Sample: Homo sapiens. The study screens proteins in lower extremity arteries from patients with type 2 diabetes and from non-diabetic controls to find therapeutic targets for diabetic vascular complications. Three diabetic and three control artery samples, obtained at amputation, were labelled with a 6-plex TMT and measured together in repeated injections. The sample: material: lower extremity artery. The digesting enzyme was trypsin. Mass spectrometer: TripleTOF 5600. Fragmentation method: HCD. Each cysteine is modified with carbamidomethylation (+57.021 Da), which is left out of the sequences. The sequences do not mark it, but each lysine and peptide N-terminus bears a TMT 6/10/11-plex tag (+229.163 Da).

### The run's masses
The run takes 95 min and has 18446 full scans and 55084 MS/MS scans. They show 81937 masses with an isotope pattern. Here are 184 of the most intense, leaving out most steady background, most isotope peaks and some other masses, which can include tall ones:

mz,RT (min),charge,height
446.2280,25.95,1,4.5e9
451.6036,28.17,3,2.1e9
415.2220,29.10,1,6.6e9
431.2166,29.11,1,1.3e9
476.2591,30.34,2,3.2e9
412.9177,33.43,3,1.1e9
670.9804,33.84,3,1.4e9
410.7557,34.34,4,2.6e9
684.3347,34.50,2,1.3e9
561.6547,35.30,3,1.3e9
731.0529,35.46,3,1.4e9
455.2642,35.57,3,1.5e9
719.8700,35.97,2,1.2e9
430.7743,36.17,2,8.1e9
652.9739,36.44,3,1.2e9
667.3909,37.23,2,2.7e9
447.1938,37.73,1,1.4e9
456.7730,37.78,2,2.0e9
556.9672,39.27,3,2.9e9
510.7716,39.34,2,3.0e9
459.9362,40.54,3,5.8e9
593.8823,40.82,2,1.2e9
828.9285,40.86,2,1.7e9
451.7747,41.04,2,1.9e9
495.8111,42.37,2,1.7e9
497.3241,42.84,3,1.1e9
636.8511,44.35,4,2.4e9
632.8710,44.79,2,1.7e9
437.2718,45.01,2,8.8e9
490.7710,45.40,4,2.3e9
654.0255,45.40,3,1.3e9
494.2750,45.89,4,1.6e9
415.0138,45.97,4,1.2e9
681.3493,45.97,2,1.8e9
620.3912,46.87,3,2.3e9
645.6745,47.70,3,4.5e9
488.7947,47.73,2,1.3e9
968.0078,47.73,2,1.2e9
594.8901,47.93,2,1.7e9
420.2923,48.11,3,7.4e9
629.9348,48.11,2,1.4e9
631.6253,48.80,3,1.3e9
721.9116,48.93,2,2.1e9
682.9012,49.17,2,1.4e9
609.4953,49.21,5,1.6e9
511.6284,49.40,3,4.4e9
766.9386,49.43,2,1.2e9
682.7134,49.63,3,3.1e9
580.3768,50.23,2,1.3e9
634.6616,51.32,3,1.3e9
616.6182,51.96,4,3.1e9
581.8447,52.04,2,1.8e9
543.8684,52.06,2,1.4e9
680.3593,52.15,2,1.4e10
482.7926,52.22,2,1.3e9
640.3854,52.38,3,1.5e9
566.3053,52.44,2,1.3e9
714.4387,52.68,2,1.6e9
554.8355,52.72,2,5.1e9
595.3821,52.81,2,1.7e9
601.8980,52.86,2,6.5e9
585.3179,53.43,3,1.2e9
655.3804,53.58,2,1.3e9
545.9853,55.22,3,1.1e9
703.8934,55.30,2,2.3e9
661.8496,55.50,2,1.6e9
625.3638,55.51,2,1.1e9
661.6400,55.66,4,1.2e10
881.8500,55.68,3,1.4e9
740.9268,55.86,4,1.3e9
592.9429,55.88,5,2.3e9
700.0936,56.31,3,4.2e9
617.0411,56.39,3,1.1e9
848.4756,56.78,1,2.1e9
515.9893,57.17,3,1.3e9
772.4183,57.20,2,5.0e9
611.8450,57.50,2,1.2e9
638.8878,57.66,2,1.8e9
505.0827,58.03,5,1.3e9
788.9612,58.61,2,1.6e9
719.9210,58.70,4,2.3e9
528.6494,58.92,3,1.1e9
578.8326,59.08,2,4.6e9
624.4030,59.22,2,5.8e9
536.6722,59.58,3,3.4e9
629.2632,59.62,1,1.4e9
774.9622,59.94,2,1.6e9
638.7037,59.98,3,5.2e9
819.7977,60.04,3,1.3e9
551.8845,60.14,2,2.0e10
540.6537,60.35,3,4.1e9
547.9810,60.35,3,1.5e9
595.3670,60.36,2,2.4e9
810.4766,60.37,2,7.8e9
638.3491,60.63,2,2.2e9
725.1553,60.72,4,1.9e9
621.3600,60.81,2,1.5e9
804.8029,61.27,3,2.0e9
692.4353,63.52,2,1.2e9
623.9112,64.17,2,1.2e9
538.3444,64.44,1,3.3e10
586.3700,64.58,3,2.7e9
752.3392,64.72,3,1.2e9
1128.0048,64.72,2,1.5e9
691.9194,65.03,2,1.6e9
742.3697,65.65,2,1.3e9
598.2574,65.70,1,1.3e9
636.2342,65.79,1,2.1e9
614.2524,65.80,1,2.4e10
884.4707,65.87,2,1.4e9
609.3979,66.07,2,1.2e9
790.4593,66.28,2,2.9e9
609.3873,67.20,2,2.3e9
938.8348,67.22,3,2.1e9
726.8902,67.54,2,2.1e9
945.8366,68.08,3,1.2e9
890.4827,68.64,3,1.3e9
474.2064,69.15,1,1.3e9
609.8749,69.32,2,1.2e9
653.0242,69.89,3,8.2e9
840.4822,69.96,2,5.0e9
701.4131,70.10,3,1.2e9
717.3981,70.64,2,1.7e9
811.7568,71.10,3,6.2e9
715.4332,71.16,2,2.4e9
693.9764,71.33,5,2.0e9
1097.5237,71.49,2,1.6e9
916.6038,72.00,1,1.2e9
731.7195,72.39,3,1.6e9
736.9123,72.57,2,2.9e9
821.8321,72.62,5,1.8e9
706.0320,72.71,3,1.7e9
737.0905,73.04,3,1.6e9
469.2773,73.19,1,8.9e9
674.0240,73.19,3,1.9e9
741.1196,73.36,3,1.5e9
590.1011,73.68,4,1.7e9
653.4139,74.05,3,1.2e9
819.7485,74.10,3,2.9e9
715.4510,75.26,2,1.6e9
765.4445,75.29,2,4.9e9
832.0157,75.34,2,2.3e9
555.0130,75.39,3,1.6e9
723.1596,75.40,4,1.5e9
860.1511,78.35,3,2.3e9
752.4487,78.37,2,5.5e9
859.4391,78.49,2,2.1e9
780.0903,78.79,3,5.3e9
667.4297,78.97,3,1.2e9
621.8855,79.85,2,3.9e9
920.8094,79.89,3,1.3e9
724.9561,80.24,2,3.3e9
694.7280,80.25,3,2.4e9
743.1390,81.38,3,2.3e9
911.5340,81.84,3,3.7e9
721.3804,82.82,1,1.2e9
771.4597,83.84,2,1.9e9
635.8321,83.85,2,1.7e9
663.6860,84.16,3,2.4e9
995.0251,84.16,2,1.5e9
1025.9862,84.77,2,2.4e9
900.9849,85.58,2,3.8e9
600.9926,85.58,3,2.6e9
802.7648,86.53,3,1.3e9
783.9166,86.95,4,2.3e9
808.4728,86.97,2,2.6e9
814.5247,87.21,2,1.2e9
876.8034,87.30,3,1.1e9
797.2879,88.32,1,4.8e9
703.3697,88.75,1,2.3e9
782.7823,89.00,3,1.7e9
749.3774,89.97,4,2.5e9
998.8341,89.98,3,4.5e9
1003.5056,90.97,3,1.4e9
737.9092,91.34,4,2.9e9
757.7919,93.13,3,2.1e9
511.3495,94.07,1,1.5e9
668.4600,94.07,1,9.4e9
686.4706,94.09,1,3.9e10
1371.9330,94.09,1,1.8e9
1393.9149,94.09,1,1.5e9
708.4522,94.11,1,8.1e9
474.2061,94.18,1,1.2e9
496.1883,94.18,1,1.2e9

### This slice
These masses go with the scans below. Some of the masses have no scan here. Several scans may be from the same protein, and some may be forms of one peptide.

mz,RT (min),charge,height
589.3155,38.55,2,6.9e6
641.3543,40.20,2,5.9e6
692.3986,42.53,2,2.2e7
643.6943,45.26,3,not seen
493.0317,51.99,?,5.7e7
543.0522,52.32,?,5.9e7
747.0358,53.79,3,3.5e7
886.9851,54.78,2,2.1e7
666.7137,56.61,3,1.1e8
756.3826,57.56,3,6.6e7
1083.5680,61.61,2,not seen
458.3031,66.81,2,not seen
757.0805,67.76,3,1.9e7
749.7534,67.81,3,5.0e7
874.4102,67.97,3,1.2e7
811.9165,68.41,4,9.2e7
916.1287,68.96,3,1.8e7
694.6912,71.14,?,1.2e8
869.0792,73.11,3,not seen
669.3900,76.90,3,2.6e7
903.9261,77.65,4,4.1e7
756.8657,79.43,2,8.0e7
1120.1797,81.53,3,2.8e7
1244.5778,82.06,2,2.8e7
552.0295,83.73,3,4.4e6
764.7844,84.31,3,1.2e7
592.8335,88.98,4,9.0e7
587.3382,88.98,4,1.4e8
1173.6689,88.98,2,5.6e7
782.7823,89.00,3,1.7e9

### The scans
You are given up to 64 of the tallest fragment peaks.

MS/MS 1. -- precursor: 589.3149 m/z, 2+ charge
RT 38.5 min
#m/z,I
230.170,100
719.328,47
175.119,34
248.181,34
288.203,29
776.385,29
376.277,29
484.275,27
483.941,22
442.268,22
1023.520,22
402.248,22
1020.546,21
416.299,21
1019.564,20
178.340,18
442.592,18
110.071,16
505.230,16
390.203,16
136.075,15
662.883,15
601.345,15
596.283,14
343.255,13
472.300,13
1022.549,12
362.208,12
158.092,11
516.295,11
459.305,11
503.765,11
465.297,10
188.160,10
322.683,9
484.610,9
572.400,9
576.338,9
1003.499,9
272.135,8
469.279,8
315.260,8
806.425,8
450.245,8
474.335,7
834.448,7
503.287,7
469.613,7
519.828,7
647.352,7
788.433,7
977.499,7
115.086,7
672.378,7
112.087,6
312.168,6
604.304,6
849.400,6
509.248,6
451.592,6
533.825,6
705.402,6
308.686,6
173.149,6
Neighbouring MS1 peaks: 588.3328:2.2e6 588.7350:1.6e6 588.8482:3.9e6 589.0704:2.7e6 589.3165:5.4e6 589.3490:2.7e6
Assigned peaks: y1 +R 175.119, y3 +LN 402.248, y7 788.433, b1 +C 390.203, b2 +I 503.287, b5 +GTD 776.385, b7 +LN 1003.499, y1-17 158.092, y2-17 272.135, a1 362.208, imm R-17 112.087, intact tag 230.170
Proposed sequence: CIGTDLNR
Confidence: highly likely, 95%

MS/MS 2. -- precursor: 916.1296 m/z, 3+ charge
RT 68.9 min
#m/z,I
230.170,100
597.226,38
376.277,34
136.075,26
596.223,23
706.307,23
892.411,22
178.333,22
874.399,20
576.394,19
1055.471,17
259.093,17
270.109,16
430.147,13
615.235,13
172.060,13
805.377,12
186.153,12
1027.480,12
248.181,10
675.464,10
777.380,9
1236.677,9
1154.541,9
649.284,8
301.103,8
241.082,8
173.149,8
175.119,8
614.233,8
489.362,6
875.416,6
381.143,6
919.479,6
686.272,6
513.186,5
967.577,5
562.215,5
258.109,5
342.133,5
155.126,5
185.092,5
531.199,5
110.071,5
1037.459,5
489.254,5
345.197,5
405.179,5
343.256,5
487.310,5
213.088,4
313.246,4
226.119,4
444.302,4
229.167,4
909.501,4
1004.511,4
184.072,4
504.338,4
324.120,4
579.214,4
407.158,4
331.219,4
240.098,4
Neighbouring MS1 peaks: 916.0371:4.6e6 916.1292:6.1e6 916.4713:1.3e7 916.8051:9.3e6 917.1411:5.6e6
Assigned peaks: y1 +K 376.277, y2 +I 489.362, y3 +S 576.394, y4 +V 675.464, y6 +YE 967.577, y9 +PGD 1236.677, b1 +D 345.197, b3 +GS 489.254, b4 +C 649.284, b5 +G 706.307, b6 +V 805.377, b7 +S 892.411, b8 +Y 1055.471, b9 +V 1154.541, y14-17^2 919.479, b7-18 874.399, b8-18 1037.459, a6 777.380, a8 1027.480, PGD internal 270.109, PGDYE internal 562.215, imm Y 136.075, intact tag 230.170
Proposed sequence: DGSCGVSYVVQEPGDYEVSIK
Confidence: almost certain, 99%

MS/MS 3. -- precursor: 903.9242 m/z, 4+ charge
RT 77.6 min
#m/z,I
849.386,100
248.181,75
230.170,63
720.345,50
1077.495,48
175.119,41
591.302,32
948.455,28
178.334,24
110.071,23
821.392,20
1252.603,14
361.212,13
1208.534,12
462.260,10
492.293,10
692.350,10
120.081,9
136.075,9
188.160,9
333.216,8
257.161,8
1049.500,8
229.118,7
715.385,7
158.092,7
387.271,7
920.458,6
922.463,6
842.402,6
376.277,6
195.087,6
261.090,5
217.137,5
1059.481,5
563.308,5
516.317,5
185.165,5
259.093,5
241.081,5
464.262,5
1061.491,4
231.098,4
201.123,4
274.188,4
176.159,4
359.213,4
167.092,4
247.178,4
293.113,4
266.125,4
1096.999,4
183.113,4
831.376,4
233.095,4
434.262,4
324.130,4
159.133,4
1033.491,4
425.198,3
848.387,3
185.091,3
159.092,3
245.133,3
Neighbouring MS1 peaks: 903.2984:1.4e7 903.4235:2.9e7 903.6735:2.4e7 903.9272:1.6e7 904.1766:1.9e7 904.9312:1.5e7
Assigned peaks: y14^2 842.402, y19^2 1096.999, b1 +M 361.212, b2 +T 462.260, b3 +E 591.302, b4 +E 720.345, b5 +E 849.386, b6 +V 948.455, b7 +E 1077.495, b8 +M 1208.534, b5-18 831.376, b7-18 1059.481, a1 333.216, a2 434.262, a3 563.308, a4 692.350, a5 821.392, a6 920.458, a7 1049.500, GH-28 internal 167.092, GH internal 195.087, EV-28 internal 201.123, ML-28 internal 217.137, EV internal 229.118, TE internal 231.098, EM-28 internal 233.095, EE-18 internal 241.081, ML internal 245.133, EE internal 259.093, EM internal 261.090, AGH internal 266.125, YE internal 293.113, GHE internal 324.130, imm H 110.071, imm Y 136.075, intact tag 230.170
Proposed sequence: MTEEEVEMLVAGHEDSNGCINYEELVRMV
Confidence: highly likely, 90%

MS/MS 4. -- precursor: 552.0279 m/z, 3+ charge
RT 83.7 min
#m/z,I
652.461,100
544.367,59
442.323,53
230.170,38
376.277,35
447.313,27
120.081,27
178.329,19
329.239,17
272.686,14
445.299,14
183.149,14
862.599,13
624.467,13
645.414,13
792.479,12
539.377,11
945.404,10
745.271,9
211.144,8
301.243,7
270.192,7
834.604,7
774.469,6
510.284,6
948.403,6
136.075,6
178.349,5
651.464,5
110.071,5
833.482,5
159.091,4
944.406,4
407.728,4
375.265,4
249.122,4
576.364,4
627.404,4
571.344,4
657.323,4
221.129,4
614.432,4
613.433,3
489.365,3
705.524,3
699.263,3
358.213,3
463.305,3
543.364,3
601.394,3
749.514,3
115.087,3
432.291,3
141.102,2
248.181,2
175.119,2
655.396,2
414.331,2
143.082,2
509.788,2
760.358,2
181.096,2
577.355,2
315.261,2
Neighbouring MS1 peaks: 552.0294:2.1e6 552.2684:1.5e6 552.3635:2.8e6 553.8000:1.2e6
Assigned peaks: y1 +K 376.277, y2 +A 447.313, y3 +P 544.367, y3^2 272.686, y4 +T 645.414, y5 +F 792.479, b1 +V 329.239, b2 +L 442.323, b3 +P 539.377, b4 +L 652.461, b5 +P 749.514, b6 +I 862.599, y4-18 627.404, y5-18 774.469, a1 301.243, a2 414.331, a4 624.467, a6 834.604, LP-28 internal 183.149, LP internal 211.144, FT-28 internal 221.129, FT internal 249.122, PIF internal 358.213, imm F 120.081, intact tag 230.170
Proposed sequence: VLPLPIFTPAK
Confidence: almost certain, 99%

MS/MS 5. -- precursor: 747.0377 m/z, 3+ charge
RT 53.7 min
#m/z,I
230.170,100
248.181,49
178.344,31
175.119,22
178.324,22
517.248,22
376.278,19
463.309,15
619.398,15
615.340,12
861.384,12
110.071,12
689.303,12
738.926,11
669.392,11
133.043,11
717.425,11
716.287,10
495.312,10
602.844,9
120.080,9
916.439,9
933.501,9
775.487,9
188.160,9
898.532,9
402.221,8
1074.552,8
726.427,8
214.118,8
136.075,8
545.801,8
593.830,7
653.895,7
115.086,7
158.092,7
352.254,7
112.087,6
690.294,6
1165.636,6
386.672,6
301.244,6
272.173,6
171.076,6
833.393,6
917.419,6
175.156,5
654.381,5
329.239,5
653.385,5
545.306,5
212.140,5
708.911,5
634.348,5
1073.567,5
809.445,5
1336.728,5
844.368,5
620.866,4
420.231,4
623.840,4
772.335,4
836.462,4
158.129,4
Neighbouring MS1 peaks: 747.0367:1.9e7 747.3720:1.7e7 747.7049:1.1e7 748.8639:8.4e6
Assigned peaks: -
Proposed sequence: unassigned

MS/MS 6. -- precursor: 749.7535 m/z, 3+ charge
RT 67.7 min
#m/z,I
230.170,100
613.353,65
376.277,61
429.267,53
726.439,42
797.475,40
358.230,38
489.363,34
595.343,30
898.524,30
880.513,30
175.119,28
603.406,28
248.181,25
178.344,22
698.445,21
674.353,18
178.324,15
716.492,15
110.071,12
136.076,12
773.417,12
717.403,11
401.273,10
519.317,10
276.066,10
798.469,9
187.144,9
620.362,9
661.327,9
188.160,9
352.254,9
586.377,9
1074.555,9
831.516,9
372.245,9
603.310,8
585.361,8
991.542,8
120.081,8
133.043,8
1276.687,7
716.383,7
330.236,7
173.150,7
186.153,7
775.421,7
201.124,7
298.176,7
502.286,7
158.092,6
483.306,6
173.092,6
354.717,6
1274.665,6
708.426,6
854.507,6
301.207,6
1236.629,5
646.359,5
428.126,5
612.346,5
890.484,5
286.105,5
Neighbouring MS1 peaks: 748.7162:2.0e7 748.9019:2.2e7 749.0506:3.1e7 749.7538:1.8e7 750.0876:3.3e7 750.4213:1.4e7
Assigned peaks: y1 +K 376.277, y2 +L 489.363, y3 +N 603.406, y4 +L 716.492, y5 +D 831.516, y6 +C 991.542, b1 +Q 358.230, b2 +A 429.267, b4 +PS 613.353, b5 +I 726.439, b6 +A 797.475, b7 +T 898.524, y3-17 586.377, b4-18 595.343, b5-18 708.426, b7-18 880.513, a1 330.236, a2 401.273, a4 585.361, a5 698.445, AT internal 173.092, SI internal 201.124, CD internal 276.066, PSI internal 298.176, imm C(cam) 133.043, intact tag 230.170
Proposed sequence: QAPSIATIGSTCDLNLK
Confidence: almost certain, 99%

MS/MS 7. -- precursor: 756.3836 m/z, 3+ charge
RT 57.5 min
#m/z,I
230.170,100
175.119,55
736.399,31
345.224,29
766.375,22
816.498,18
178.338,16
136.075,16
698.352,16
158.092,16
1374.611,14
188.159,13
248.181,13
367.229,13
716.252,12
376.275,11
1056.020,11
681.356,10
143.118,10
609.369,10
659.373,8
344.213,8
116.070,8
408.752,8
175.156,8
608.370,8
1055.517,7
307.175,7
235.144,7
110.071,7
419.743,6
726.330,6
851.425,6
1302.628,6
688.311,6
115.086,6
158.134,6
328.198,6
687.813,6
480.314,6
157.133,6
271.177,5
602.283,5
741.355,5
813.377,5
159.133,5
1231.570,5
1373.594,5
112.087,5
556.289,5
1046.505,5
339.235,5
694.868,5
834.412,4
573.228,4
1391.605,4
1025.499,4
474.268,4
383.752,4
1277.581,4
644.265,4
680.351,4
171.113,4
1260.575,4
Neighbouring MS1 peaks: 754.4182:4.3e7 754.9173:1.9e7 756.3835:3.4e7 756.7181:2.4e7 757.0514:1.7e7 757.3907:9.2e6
Assigned peaks: y1 +R 175.119, y3 +GL 345.224, y4 +E 474.268, y6 +YV 736.399, y7 +D 851.425, y12^2 726.330, b1 +N 344.213, b3 +KD 816.498, b3^2 408.752, b9^2 766.375, y1-17 158.092, y2-17 271.177, y3-17 328.198, imm R-17 112.087, imm Y 136.075, intact tag 230.170
Proposed sequence: NKDQGTYEDYVEGLR, carrying a sodium ion in place of a proton (+21.982 Da) at an undetermined site
Confidence: highly likely, 90%

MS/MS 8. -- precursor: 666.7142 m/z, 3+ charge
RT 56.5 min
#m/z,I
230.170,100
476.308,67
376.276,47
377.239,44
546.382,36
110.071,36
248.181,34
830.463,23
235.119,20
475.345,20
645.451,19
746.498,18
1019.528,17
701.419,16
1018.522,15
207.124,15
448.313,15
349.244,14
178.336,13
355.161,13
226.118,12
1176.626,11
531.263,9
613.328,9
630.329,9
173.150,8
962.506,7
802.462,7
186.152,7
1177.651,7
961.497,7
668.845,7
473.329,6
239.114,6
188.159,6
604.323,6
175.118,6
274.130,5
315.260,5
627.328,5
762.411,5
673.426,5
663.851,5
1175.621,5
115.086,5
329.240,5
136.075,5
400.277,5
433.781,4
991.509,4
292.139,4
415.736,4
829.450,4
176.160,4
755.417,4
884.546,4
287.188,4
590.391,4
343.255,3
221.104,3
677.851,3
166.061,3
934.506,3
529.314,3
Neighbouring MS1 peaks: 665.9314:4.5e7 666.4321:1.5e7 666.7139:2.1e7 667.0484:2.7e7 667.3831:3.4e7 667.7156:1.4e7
Assigned peaks: y1 +K 376.276, y2 +V 475.345, y3 +A 546.382, y4 +V 645.451, y5 +T 746.498, b1 +F 377.239, b2 +V 476.308, b4 +PQ 701.419, b5 +E 830.463, b6 +M 961.497, b7 +G 1018.522, a1 349.244, a2 448.313, a4 673.426, a5 802.462, PH-28 internal 207.124, HT-18 internal 221.104, PQ internal 226.118, PH internal 235.119, HT internal 239.114, GPH internal 292.139, PQE internal 355.161, imm H 110.071, intact tag 230.170, b6 M+1 962.506, b7 M+1 1019.528
Proposed sequence: FVPQEMGPHTVAVK
Confidence: almost certain, 99%

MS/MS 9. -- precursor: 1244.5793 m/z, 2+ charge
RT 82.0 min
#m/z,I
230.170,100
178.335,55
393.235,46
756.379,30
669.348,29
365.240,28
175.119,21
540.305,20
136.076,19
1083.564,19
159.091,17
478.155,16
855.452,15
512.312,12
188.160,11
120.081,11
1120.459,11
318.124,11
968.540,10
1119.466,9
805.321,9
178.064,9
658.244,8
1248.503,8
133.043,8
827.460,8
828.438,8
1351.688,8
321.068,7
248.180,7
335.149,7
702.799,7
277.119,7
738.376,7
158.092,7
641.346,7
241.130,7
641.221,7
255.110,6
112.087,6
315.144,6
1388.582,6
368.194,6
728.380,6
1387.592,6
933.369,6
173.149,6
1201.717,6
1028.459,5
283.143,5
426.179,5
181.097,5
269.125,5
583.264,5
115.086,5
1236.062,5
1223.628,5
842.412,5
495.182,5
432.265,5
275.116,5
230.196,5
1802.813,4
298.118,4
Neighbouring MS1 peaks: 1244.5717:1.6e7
Assigned peaks: -
Proposed sequence: no peptide assigned

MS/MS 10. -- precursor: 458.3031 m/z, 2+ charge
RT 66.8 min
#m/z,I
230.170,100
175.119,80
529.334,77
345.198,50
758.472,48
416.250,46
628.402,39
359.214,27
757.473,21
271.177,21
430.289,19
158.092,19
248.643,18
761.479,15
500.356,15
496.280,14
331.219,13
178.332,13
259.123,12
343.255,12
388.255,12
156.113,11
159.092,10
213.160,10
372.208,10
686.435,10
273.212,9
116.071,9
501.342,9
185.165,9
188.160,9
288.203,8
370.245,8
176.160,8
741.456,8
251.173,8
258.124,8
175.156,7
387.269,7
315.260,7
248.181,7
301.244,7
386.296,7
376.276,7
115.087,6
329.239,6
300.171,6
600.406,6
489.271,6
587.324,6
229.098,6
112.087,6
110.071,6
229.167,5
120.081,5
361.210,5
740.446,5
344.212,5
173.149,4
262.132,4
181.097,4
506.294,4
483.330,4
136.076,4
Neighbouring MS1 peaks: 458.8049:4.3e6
Assigned peaks: -
Proposed sequence: no reliable match

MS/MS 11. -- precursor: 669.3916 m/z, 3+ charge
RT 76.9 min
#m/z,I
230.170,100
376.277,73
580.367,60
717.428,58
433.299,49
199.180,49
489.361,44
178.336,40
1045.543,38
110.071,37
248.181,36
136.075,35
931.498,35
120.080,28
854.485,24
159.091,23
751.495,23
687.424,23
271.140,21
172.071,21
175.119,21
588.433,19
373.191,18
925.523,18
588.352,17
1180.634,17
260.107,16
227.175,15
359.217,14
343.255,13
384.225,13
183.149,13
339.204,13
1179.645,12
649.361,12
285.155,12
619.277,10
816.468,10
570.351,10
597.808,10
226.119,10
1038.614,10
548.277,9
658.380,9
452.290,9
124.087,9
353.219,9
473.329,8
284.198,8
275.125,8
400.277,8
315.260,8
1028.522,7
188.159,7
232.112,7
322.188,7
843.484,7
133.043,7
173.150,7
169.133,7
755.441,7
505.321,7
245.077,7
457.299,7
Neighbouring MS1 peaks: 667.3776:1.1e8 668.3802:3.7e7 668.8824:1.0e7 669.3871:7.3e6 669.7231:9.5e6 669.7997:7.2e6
Assigned peaks: y1 +K 376.277, y2 +L 489.361, y3 +V 588.433, y4 +Y 751.495, b1 +I 343.255, b2 +G 400.277, b4 +ST 588.352, b5 +V 687.424, b6 +E 816.468, b7 +D 931.498, b8 +N 1045.543, b4-18 570.351, b8-17 1028.522, a1 315.260, imm Y 136.075, intact tag 230.170
Proposed sequence: IGSTVEDNPLYVLK
Confidence: almost certain, 99%

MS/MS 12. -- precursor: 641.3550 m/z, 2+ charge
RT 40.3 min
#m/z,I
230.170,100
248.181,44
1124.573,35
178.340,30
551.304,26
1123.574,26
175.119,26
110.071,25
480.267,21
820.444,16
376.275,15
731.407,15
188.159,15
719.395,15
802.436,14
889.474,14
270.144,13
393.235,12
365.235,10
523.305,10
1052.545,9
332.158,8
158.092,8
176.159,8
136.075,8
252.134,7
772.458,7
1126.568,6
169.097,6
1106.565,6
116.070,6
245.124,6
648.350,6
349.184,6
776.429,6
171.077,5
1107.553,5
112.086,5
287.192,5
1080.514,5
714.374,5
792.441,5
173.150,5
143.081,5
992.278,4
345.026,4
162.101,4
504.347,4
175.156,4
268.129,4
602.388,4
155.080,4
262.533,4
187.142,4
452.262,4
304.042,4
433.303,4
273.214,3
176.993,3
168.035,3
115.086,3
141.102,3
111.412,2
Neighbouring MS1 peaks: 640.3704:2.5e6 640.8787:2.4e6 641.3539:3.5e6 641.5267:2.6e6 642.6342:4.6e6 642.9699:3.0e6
Assigned peaks: y1 +R 175.119, y3 +SS 349.184, y7 731.407, y8 +A 802.436, y9 +S 889.474, b1 +Y 393.235, b2 +S 480.267, b3 +A 551.304, b5 +PA 719.395, b6 +T 820.444, y1-17 158.092, y2-17 245.124, y3-17 332.158, y7-17 714.374, a1 365.235, a3 523.305, PAT-18 internal 252.134, PAT internal 270.144, imm R-17 112.086, imm Y 136.075, intact tag 230.170
Proposed sequence: YSAPATLSSR
Confidence: almost certain, 99%

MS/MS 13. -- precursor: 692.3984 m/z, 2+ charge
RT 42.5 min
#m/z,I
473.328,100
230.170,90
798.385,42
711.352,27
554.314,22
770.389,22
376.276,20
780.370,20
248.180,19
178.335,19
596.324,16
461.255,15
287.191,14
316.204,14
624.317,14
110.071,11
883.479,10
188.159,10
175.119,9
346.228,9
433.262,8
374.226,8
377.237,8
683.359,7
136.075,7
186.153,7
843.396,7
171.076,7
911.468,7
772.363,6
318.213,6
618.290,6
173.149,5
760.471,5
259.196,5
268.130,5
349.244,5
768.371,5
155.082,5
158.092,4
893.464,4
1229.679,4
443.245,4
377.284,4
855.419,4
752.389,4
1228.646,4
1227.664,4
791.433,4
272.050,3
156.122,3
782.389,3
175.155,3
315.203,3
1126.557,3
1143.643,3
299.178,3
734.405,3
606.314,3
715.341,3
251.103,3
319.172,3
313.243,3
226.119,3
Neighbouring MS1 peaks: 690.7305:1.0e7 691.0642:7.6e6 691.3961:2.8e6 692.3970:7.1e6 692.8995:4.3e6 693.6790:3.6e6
Assigned peaks: y1 +K 376.276, y2 +P 473.328, y5 +SSI 760.471, b1 +G 287.191, b2 +S 374.226, b3 +S 461.255, b4 +Y 624.317, b5 +S 711.352, b6 +S 798.385, b7 +I 911.468, b3-18 443.245, b4-18 606.314, b6-18 780.370, b7-18 893.464, a1 259.196, a2 346.228, a3 433.262, a4 596.324, a5 683.359, a6 770.389, a7 883.479, SY internal 251.103, imm Y 136.075, intact tag 230.170
Proposed sequence: GSSYSSIPK
Confidence: almost certain, 99%

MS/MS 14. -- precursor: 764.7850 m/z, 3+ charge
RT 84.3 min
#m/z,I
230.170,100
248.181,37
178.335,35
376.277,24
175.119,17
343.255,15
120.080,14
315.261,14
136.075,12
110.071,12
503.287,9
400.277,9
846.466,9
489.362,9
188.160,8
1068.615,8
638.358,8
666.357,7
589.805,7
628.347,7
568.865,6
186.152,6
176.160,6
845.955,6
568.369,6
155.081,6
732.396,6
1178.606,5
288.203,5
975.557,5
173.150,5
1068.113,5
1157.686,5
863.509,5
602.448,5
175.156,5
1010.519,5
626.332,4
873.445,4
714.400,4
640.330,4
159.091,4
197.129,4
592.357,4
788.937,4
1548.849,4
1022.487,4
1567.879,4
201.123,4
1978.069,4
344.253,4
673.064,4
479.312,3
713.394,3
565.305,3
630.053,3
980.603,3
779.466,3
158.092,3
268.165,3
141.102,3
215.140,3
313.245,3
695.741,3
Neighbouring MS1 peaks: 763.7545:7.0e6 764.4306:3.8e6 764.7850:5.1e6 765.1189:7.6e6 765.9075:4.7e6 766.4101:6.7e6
Assigned peaks: y1 +K 376.277, y2 +I 489.362, y3 +I 602.448, y17^2 975.557, b1 +I 343.255, b2 +G 400.277, b4 +PA 568.369, b10 1178.606, a1 315.261, imm F 120.080, intact tag 230.170
Proposed sequence: IGPAPAFTGDTIALNIIK + a sodium ion in place of a proton (+21.982 Da) (site open)
Confidence: about even, 40%
Alternatives: anything else, about even, 60%

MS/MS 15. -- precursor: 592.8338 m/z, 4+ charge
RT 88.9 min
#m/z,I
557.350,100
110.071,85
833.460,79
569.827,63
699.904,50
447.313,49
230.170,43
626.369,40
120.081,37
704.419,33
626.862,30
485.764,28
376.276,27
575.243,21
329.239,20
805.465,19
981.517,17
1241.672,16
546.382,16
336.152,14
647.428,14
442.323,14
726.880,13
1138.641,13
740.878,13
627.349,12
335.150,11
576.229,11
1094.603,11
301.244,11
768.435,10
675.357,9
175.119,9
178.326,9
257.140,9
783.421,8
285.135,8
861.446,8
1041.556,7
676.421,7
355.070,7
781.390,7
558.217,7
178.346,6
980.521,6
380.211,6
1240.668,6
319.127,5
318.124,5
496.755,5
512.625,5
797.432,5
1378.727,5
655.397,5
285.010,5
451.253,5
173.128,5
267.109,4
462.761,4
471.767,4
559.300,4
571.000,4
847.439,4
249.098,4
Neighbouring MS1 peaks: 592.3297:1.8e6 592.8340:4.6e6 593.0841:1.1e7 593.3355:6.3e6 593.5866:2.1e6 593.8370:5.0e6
Assigned peaks: -
Proposed sequence: no reliable match

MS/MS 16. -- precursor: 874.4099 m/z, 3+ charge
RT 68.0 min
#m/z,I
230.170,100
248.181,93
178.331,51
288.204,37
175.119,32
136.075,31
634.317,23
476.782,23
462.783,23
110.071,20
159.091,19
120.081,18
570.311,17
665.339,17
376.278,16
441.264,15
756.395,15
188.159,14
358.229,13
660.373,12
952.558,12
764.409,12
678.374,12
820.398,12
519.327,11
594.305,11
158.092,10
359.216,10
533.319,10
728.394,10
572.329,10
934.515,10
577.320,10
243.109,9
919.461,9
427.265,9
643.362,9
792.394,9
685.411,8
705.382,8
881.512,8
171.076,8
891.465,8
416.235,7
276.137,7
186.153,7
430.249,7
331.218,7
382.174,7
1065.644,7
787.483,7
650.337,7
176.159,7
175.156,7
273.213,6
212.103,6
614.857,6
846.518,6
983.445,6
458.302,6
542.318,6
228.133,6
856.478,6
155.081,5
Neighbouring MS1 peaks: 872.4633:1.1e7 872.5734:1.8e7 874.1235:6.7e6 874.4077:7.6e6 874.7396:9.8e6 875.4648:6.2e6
Assigned peaks: y1 +R 175.119, y5 594.305, y6 +A 665.339, y7 +V 764.409, y9 +GL 934.515, b2 +AG 358.229, b4 +M[+15.9949]E 634.317, b5 +W 820.398, b6 +Y 983.445, y1-17 158.092, y8-18^2 430.249, b3-64 441.264, b4-64 570.311, b5-64 756.395, b6-64 919.461, a1 273.213, a5 792.394, VAG internal 228.133, AGF internal 276.137, imm F 120.081, imm Y 136.075, imm W 159.091, intact tag 230.170
Proposed sequence: AGM[+15.9949]EWYQTCSNNGLVAGFQSR
Confidence: highly likely, 90%

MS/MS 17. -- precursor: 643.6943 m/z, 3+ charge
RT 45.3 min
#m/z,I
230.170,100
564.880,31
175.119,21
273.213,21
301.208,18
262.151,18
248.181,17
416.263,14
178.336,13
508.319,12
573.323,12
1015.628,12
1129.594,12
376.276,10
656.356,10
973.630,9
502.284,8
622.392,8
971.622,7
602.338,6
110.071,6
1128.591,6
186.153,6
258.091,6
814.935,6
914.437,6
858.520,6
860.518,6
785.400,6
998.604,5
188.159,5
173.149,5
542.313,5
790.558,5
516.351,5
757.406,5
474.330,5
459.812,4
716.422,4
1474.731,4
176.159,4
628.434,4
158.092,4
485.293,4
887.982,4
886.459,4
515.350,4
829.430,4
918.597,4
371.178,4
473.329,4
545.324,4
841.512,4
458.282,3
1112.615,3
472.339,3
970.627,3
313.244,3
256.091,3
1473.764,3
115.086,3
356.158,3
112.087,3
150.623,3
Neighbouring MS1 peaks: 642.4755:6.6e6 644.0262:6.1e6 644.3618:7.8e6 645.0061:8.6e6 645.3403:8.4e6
Assigned peaks: y1 +R 175.119, y6 1015.628, y6^2 508.319, y12^2 814.935, b1 +A 301.208, b3 +PS 485.293, b4 +G 542.313, b5 +N 656.356, b6 +E 785.400, b7 +E 914.437, y1-17 158.092, y2-17 515.350, y3-17 628.434, y6-17 998.604, y11-18^2 757.406, a1 273.213, PSGN internal 356.158, PCL internal 371.178, PCLLK internal 841.512, imm R-17 112.087, intact tag 230.170
Proposed sequence: APSGNEEPCLLKR
Confidence: almost certain, 99%

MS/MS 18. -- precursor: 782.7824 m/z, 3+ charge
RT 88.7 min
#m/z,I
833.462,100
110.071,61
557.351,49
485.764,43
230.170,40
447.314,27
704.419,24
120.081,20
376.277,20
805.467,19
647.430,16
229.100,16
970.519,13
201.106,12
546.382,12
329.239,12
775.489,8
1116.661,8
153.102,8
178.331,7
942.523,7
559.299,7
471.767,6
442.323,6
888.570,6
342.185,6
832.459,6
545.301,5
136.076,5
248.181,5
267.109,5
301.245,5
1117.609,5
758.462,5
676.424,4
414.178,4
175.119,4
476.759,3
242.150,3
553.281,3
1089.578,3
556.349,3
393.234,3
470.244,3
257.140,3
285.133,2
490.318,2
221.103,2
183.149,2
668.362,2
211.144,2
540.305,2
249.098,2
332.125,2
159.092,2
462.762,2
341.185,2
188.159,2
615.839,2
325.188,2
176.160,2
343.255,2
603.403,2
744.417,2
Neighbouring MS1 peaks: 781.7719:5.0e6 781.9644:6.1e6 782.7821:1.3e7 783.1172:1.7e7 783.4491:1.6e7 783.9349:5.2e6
Assigned peaks: y1 +K 376.277, y2 +A 447.314, y3 +V 546.382, y4 +T 647.430, y5 +Q 775.489, y6 +L 888.570, y8 +PM 1116.661, b1 +V 329.239, b2 +L 442.323, b3 +D 557.351, b4 +F 704.419, b5 +E 833.462, b6 +H 970.519, b6^2 485.764, b7^2 +F 559.299, b8^2 +L 615.839, y5-17 758.462, b6-18^2 476.759, a1 301.245, a4 676.424, a5 805.467, a6 942.523, LP-28 internal 183.149, PM-28 internal 201.106, LP internal 211.144, PM internal 229.100, LQ internal 242.150, EH-18 internal 249.098, HF-28 internal 257.140, EH internal 267.109, HF internal 285.133, LPM internal 342.185, FEH internal 414.178, PMLQ internal 470.244, imm H 110.071, imm F 120.081, intact tag 230.170
Proposed sequence: VLDFEHFLPMLQTVAK
Confidence: almost certain, 99%

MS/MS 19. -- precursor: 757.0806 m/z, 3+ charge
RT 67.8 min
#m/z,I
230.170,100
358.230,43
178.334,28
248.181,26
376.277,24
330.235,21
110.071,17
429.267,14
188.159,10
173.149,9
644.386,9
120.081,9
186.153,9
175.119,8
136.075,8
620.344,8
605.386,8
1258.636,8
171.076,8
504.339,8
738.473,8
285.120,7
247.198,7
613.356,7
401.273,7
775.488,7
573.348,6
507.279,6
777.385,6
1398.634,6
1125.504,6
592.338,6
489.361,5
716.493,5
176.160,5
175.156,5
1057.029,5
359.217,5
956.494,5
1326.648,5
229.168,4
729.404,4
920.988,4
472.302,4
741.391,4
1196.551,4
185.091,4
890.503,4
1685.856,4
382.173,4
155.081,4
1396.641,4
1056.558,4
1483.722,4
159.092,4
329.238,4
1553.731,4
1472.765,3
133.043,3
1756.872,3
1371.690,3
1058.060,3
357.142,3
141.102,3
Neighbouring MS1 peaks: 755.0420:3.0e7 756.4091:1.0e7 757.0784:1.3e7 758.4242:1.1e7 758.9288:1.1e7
Compared with scan 6, the neutral mass is about 21.98 Da heavier. Recurring here: that scan's b1, b2, b4, y1, y2 and y4.
Assigned peaks: y1 +K 376.277, y2 +L 489.361, y4 +LN 716.493, y9 1258.636, y11 +TI 1472.765, y15^2 920.988, y16^2 +A 956.494, b1 +Q 358.230, b2 +A 429.267, b4 +PS 613.356, b13 1553.731, a1 330.235, a2 401.273, imm C(cam) 133.043, intact tag 230.170
Proposed sequence: QAPSIATIGSTCDLNLK, carrying a sodium ion in place of a proton (+21.982 Da) at an undetermined site
Confidence: highly likely, 90%

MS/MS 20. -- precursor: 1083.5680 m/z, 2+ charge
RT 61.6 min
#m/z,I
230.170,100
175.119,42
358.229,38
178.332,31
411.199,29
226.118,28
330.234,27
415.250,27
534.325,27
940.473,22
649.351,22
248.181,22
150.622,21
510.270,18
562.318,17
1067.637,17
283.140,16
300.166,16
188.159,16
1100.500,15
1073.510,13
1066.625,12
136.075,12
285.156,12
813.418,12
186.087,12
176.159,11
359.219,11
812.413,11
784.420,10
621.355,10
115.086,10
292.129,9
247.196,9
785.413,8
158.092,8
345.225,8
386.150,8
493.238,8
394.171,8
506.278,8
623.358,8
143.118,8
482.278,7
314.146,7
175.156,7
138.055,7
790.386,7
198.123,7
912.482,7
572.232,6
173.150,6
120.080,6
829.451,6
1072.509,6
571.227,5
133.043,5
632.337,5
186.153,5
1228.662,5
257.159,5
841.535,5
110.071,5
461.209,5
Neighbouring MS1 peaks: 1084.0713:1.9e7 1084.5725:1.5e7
Assigned peaks: y1 +R 175.119, y3 +AV 345.225, b1 +Q 358.229, b2 +G 415.250, b3 +F 562.318, b4 +S 649.351, b5 +Y 812.413, b6 +Q 940.473, b7 +C 1100.500, y1-17 158.092, y2-17 257.159, a1 330.234, a3 534.325, a4 621.355, a5 784.420, a6 912.482, a7 1072.509, PQG internal 283.140, GQV internal 285.156, GFS internal 292.129, QGQ internal 314.146, QCP internal 386.150, PQGQ internal 411.199, PQGQV internal 510.270, imm F 120.080, imm C(cam) 133.043, imm Y 136.075, intact tag 230.170, b5 M+1 813.418
Proposed sequence: QGFSYQCPQGQVIVAVR
Confidence: almost certain, 99%

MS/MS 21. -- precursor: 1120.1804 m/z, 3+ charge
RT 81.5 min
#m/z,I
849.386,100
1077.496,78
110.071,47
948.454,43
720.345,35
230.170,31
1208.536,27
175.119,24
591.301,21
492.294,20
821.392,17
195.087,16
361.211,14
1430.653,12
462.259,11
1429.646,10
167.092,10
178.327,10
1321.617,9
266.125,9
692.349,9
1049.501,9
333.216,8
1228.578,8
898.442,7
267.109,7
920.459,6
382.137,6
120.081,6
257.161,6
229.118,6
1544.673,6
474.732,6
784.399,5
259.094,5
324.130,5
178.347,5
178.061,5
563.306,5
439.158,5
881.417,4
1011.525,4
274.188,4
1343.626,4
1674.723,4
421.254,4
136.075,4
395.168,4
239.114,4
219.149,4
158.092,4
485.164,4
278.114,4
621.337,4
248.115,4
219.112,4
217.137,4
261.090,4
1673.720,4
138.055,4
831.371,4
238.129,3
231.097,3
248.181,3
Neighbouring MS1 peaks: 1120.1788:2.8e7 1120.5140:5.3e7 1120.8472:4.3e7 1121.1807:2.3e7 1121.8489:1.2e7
Assigned peaks: y1 +R 175.119, y2 +V 274.188, y3 +F 421.254, y4 +A 492.294, y5 +E 621.337, y6 +Y 784.399, y7 +N 898.442, y8 +I 1011.525, y10 +GC 1228.578, y12 +SN 1429.646, y13 +D 1544.673, y14 +E 1673.720, b1 +M 361.211, b2 +T 462.259, b3 +E 591.301, b4 +E 720.345, b5 +E 849.386, b6 +V 948.454, b7 +E 1077.496, b8 +M 1208.536, b9 +L 1321.617, y1-17 158.092, y2-17 257.161, y7-17 881.417, b5-18 831.371, a1 333.216, a3 563.306, a4 692.349, a5 821.392, a6 920.459, a7 1049.501, GH-28 internal 167.092, GH internal 195.087, AF internal 219.112, EV internal 229.118, TE internal 231.097, HE-28 internal 239.114, EE internal 259.094, EM internal 261.090, AGH internal 266.125, HE internal 267.109, NY internal 278.114, GHE internal 324.130, HED internal 382.137, AGHE internal 395.168, GHED internal 439.158, imm H 110.071, imm F 120.081, imm Y 136.075, intact tag 230.170, y12 M+1 1430.653, y14 M+1 1674.723
Proposed sequence: MTEEEVEMLVAGHEDSNGCINYEAFVR
Confidence: almost certain, 99%

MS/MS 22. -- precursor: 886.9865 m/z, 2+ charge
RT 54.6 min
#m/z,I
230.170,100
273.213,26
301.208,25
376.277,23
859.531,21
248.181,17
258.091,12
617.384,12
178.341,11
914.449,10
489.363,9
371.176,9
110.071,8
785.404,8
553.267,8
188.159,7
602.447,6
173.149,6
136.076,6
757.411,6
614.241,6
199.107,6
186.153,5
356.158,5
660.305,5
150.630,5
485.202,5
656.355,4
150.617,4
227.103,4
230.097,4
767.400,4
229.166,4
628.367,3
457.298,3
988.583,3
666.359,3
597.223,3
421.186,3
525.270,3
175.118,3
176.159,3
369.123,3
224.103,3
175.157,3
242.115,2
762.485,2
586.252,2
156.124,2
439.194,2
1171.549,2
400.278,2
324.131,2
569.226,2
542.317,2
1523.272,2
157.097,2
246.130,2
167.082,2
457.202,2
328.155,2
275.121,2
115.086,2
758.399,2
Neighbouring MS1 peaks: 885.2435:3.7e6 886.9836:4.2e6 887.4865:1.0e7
Compared with scan 17, the neutral mass is about 156.10 Da lighter. The peaks in common include that scan's b1, b4, b5, b6 and b7. Shifted by that mass: that scan's y6 to 859.531 (y5 here).
Assigned peaks: y1 +K 376.277, y2 +L 489.363, y3 +L 602.447, y4 +C 762.485, y5 +P 859.531, y6 +E 988.583, b1 +A 301.208, b4 +PSG 542.317, b5 +N 656.355, b6 +E 785.404, b7 +E 914.449, b9 +PC 1171.549, b6-18 767.400, a1 273.213, a3 457.298, a5 628.367, a6 757.411, PSG-18 internal 224.103, PSG internal 242.115, PSGN internal 356.158, PCL internal 371.176, PSGNE internal 485.202, PSGNEE internal 614.241, intact tag 230.170
Proposed sequence: APSGNEEPCLLK
Confidence: almost certain, 99%

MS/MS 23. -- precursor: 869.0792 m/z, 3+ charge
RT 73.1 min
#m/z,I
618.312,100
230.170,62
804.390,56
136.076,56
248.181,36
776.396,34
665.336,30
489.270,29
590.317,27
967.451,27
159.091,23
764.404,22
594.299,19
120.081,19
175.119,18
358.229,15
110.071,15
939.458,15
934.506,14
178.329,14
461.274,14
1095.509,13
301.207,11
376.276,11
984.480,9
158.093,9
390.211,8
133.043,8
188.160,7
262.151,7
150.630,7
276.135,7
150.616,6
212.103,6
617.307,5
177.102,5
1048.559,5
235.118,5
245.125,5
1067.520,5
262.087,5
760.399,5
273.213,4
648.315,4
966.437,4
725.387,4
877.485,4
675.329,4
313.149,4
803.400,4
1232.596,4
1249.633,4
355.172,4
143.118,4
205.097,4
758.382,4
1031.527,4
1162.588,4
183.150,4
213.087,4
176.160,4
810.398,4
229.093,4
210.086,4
Against scan 16, this peptide measures about 15.99 Da lighter. The peaks in common include scan 16's b2, y1, y5, y6, y7 and y9. Shifted by that mass: scan 16's b4 to 618.312, b5 to 804.390, b6 to 967.451.
Assigned peaks: y1 +R 175.119, y2 +S 262.151, y3 +Q 390.211, y5 +GF 594.299, y6 +A 665.336, y7 +V 764.404, y8 +L 877.485, y9 +G 934.506, y10 +N 1048.559, y11 +N 1162.588, y12 +S 1249.633, b1 +A 301.207, b2 +G 358.229, b3 +M 489.270, b4 +E 618.312, b5 +W 804.390, b6 +Y 967.451, b7 +Q 1095.509, y1-17 158.093, y2-17 245.125, y6-17 648.315, y10-17 1031.527, y12-17 1232.596, a1 273.213, a3 461.274, a4 590.317, a5 776.396, a6 939.458, a7 1067.520, GF-28 internal 177.102, GF internal 205.097, NN internal 229.093, TC internal 262.087, FQ internal 276.135, imm F 120.081, imm C(cam) 133.043, imm Y 136.076, imm W 159.091, intact tag 230.170
Proposed sequence: AGMEWYQTCSNNGLVAGFQSR
Confidence: almost certain, 99%

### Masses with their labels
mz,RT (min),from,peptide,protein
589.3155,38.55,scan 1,CIGTDLNR,CPA3 (or a close relative)
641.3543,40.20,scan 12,YSAPATLSSR,PDLIM2
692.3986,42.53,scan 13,GSSYSSIPK,FLNC
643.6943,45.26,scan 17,APSGNEEPCLLKR,FLNC
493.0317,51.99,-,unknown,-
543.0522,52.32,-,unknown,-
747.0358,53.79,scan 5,unknown,-
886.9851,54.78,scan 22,APSGNEEPCLLK,FLNC
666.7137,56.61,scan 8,FVPQEMGPHTVAVK,FLNC
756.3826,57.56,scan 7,"NKDQGTYEDYVEGLR and a sodium ion in place of a proton (+21.982 Da), position not fixed by the fragments",MYL6
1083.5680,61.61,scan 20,QGFSYQCPQGQVIVAVR,DPT
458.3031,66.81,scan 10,unknown,-
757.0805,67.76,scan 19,QAPSIATIGSTCDLNLK with a sodium ion in place of a proton (+21.982 Da) (unlocalised),FLNC
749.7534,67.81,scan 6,QAPSIATIGSTCDLNLK,FLNC
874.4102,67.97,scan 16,AGM[+15.9949]EWYQTCSNNGLVAGFQSR,DPT
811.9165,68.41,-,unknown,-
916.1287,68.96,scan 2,DGSCGVSYVVQEPGDYEVSIK,FLNC
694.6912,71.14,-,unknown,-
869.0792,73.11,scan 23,AGMEWYQTCSNNGLVAGFQSR,DPT
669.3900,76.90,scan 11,IGSTVEDNPLYVLK,CPA3
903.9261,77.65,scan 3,MTEEEVEMLVAGHEDSNGCINYEELVRMV,a variant or close relative of MYL6
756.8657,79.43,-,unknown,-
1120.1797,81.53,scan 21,MTEEEVEMLVAGHEDSNGCINYEAFVR,MYL6
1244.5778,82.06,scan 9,unknown,-
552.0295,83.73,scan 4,VLPLPIFTPAK,TCAP
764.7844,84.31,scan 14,"IGPAPAFTGDTIALNIIK and a sodium ion in place of a proton (+21.982 Da), position not fixed by the fragments (only a guess)","FBLN2, if the peptide is right"
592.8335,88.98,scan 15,unknown,-
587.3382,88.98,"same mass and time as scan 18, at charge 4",VLDFEHFLPMLQTVAK,MYL6
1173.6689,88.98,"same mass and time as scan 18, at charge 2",VLDFEHFLPMLQTVAK,MYL6
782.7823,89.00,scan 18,VLDFEHFLPMLQTVAK,MYL6

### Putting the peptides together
- Scans 1 and 11: 2 peptides of Mast cell carboxypeptidase A (CPA3, P15088). These scans cover residues 145-158 and 245-252 of its 417 residues. 1 of the peptides could also come from a close relative.
- Scans 2, 6, 8, 13, 17, 19 and 22: 6 peptides of Filamin-C (FLNC, Q14315). These scans cover residues 1983-1995, 2143-2159, 2278-2291, 2366-2386 and 2622-2630 of its 2725 residues.
- Scans 3, 7, 18 and 21: 4 peptides of Myosin light polypeptide 6 (MYL6, P60660) or of its close relatives.
- Scans 16, 20 and 23: 2 peptides of Dermatopontin (DPT, Q07507). These scans cover residues 44-60 and 98-118 of its 201 residues.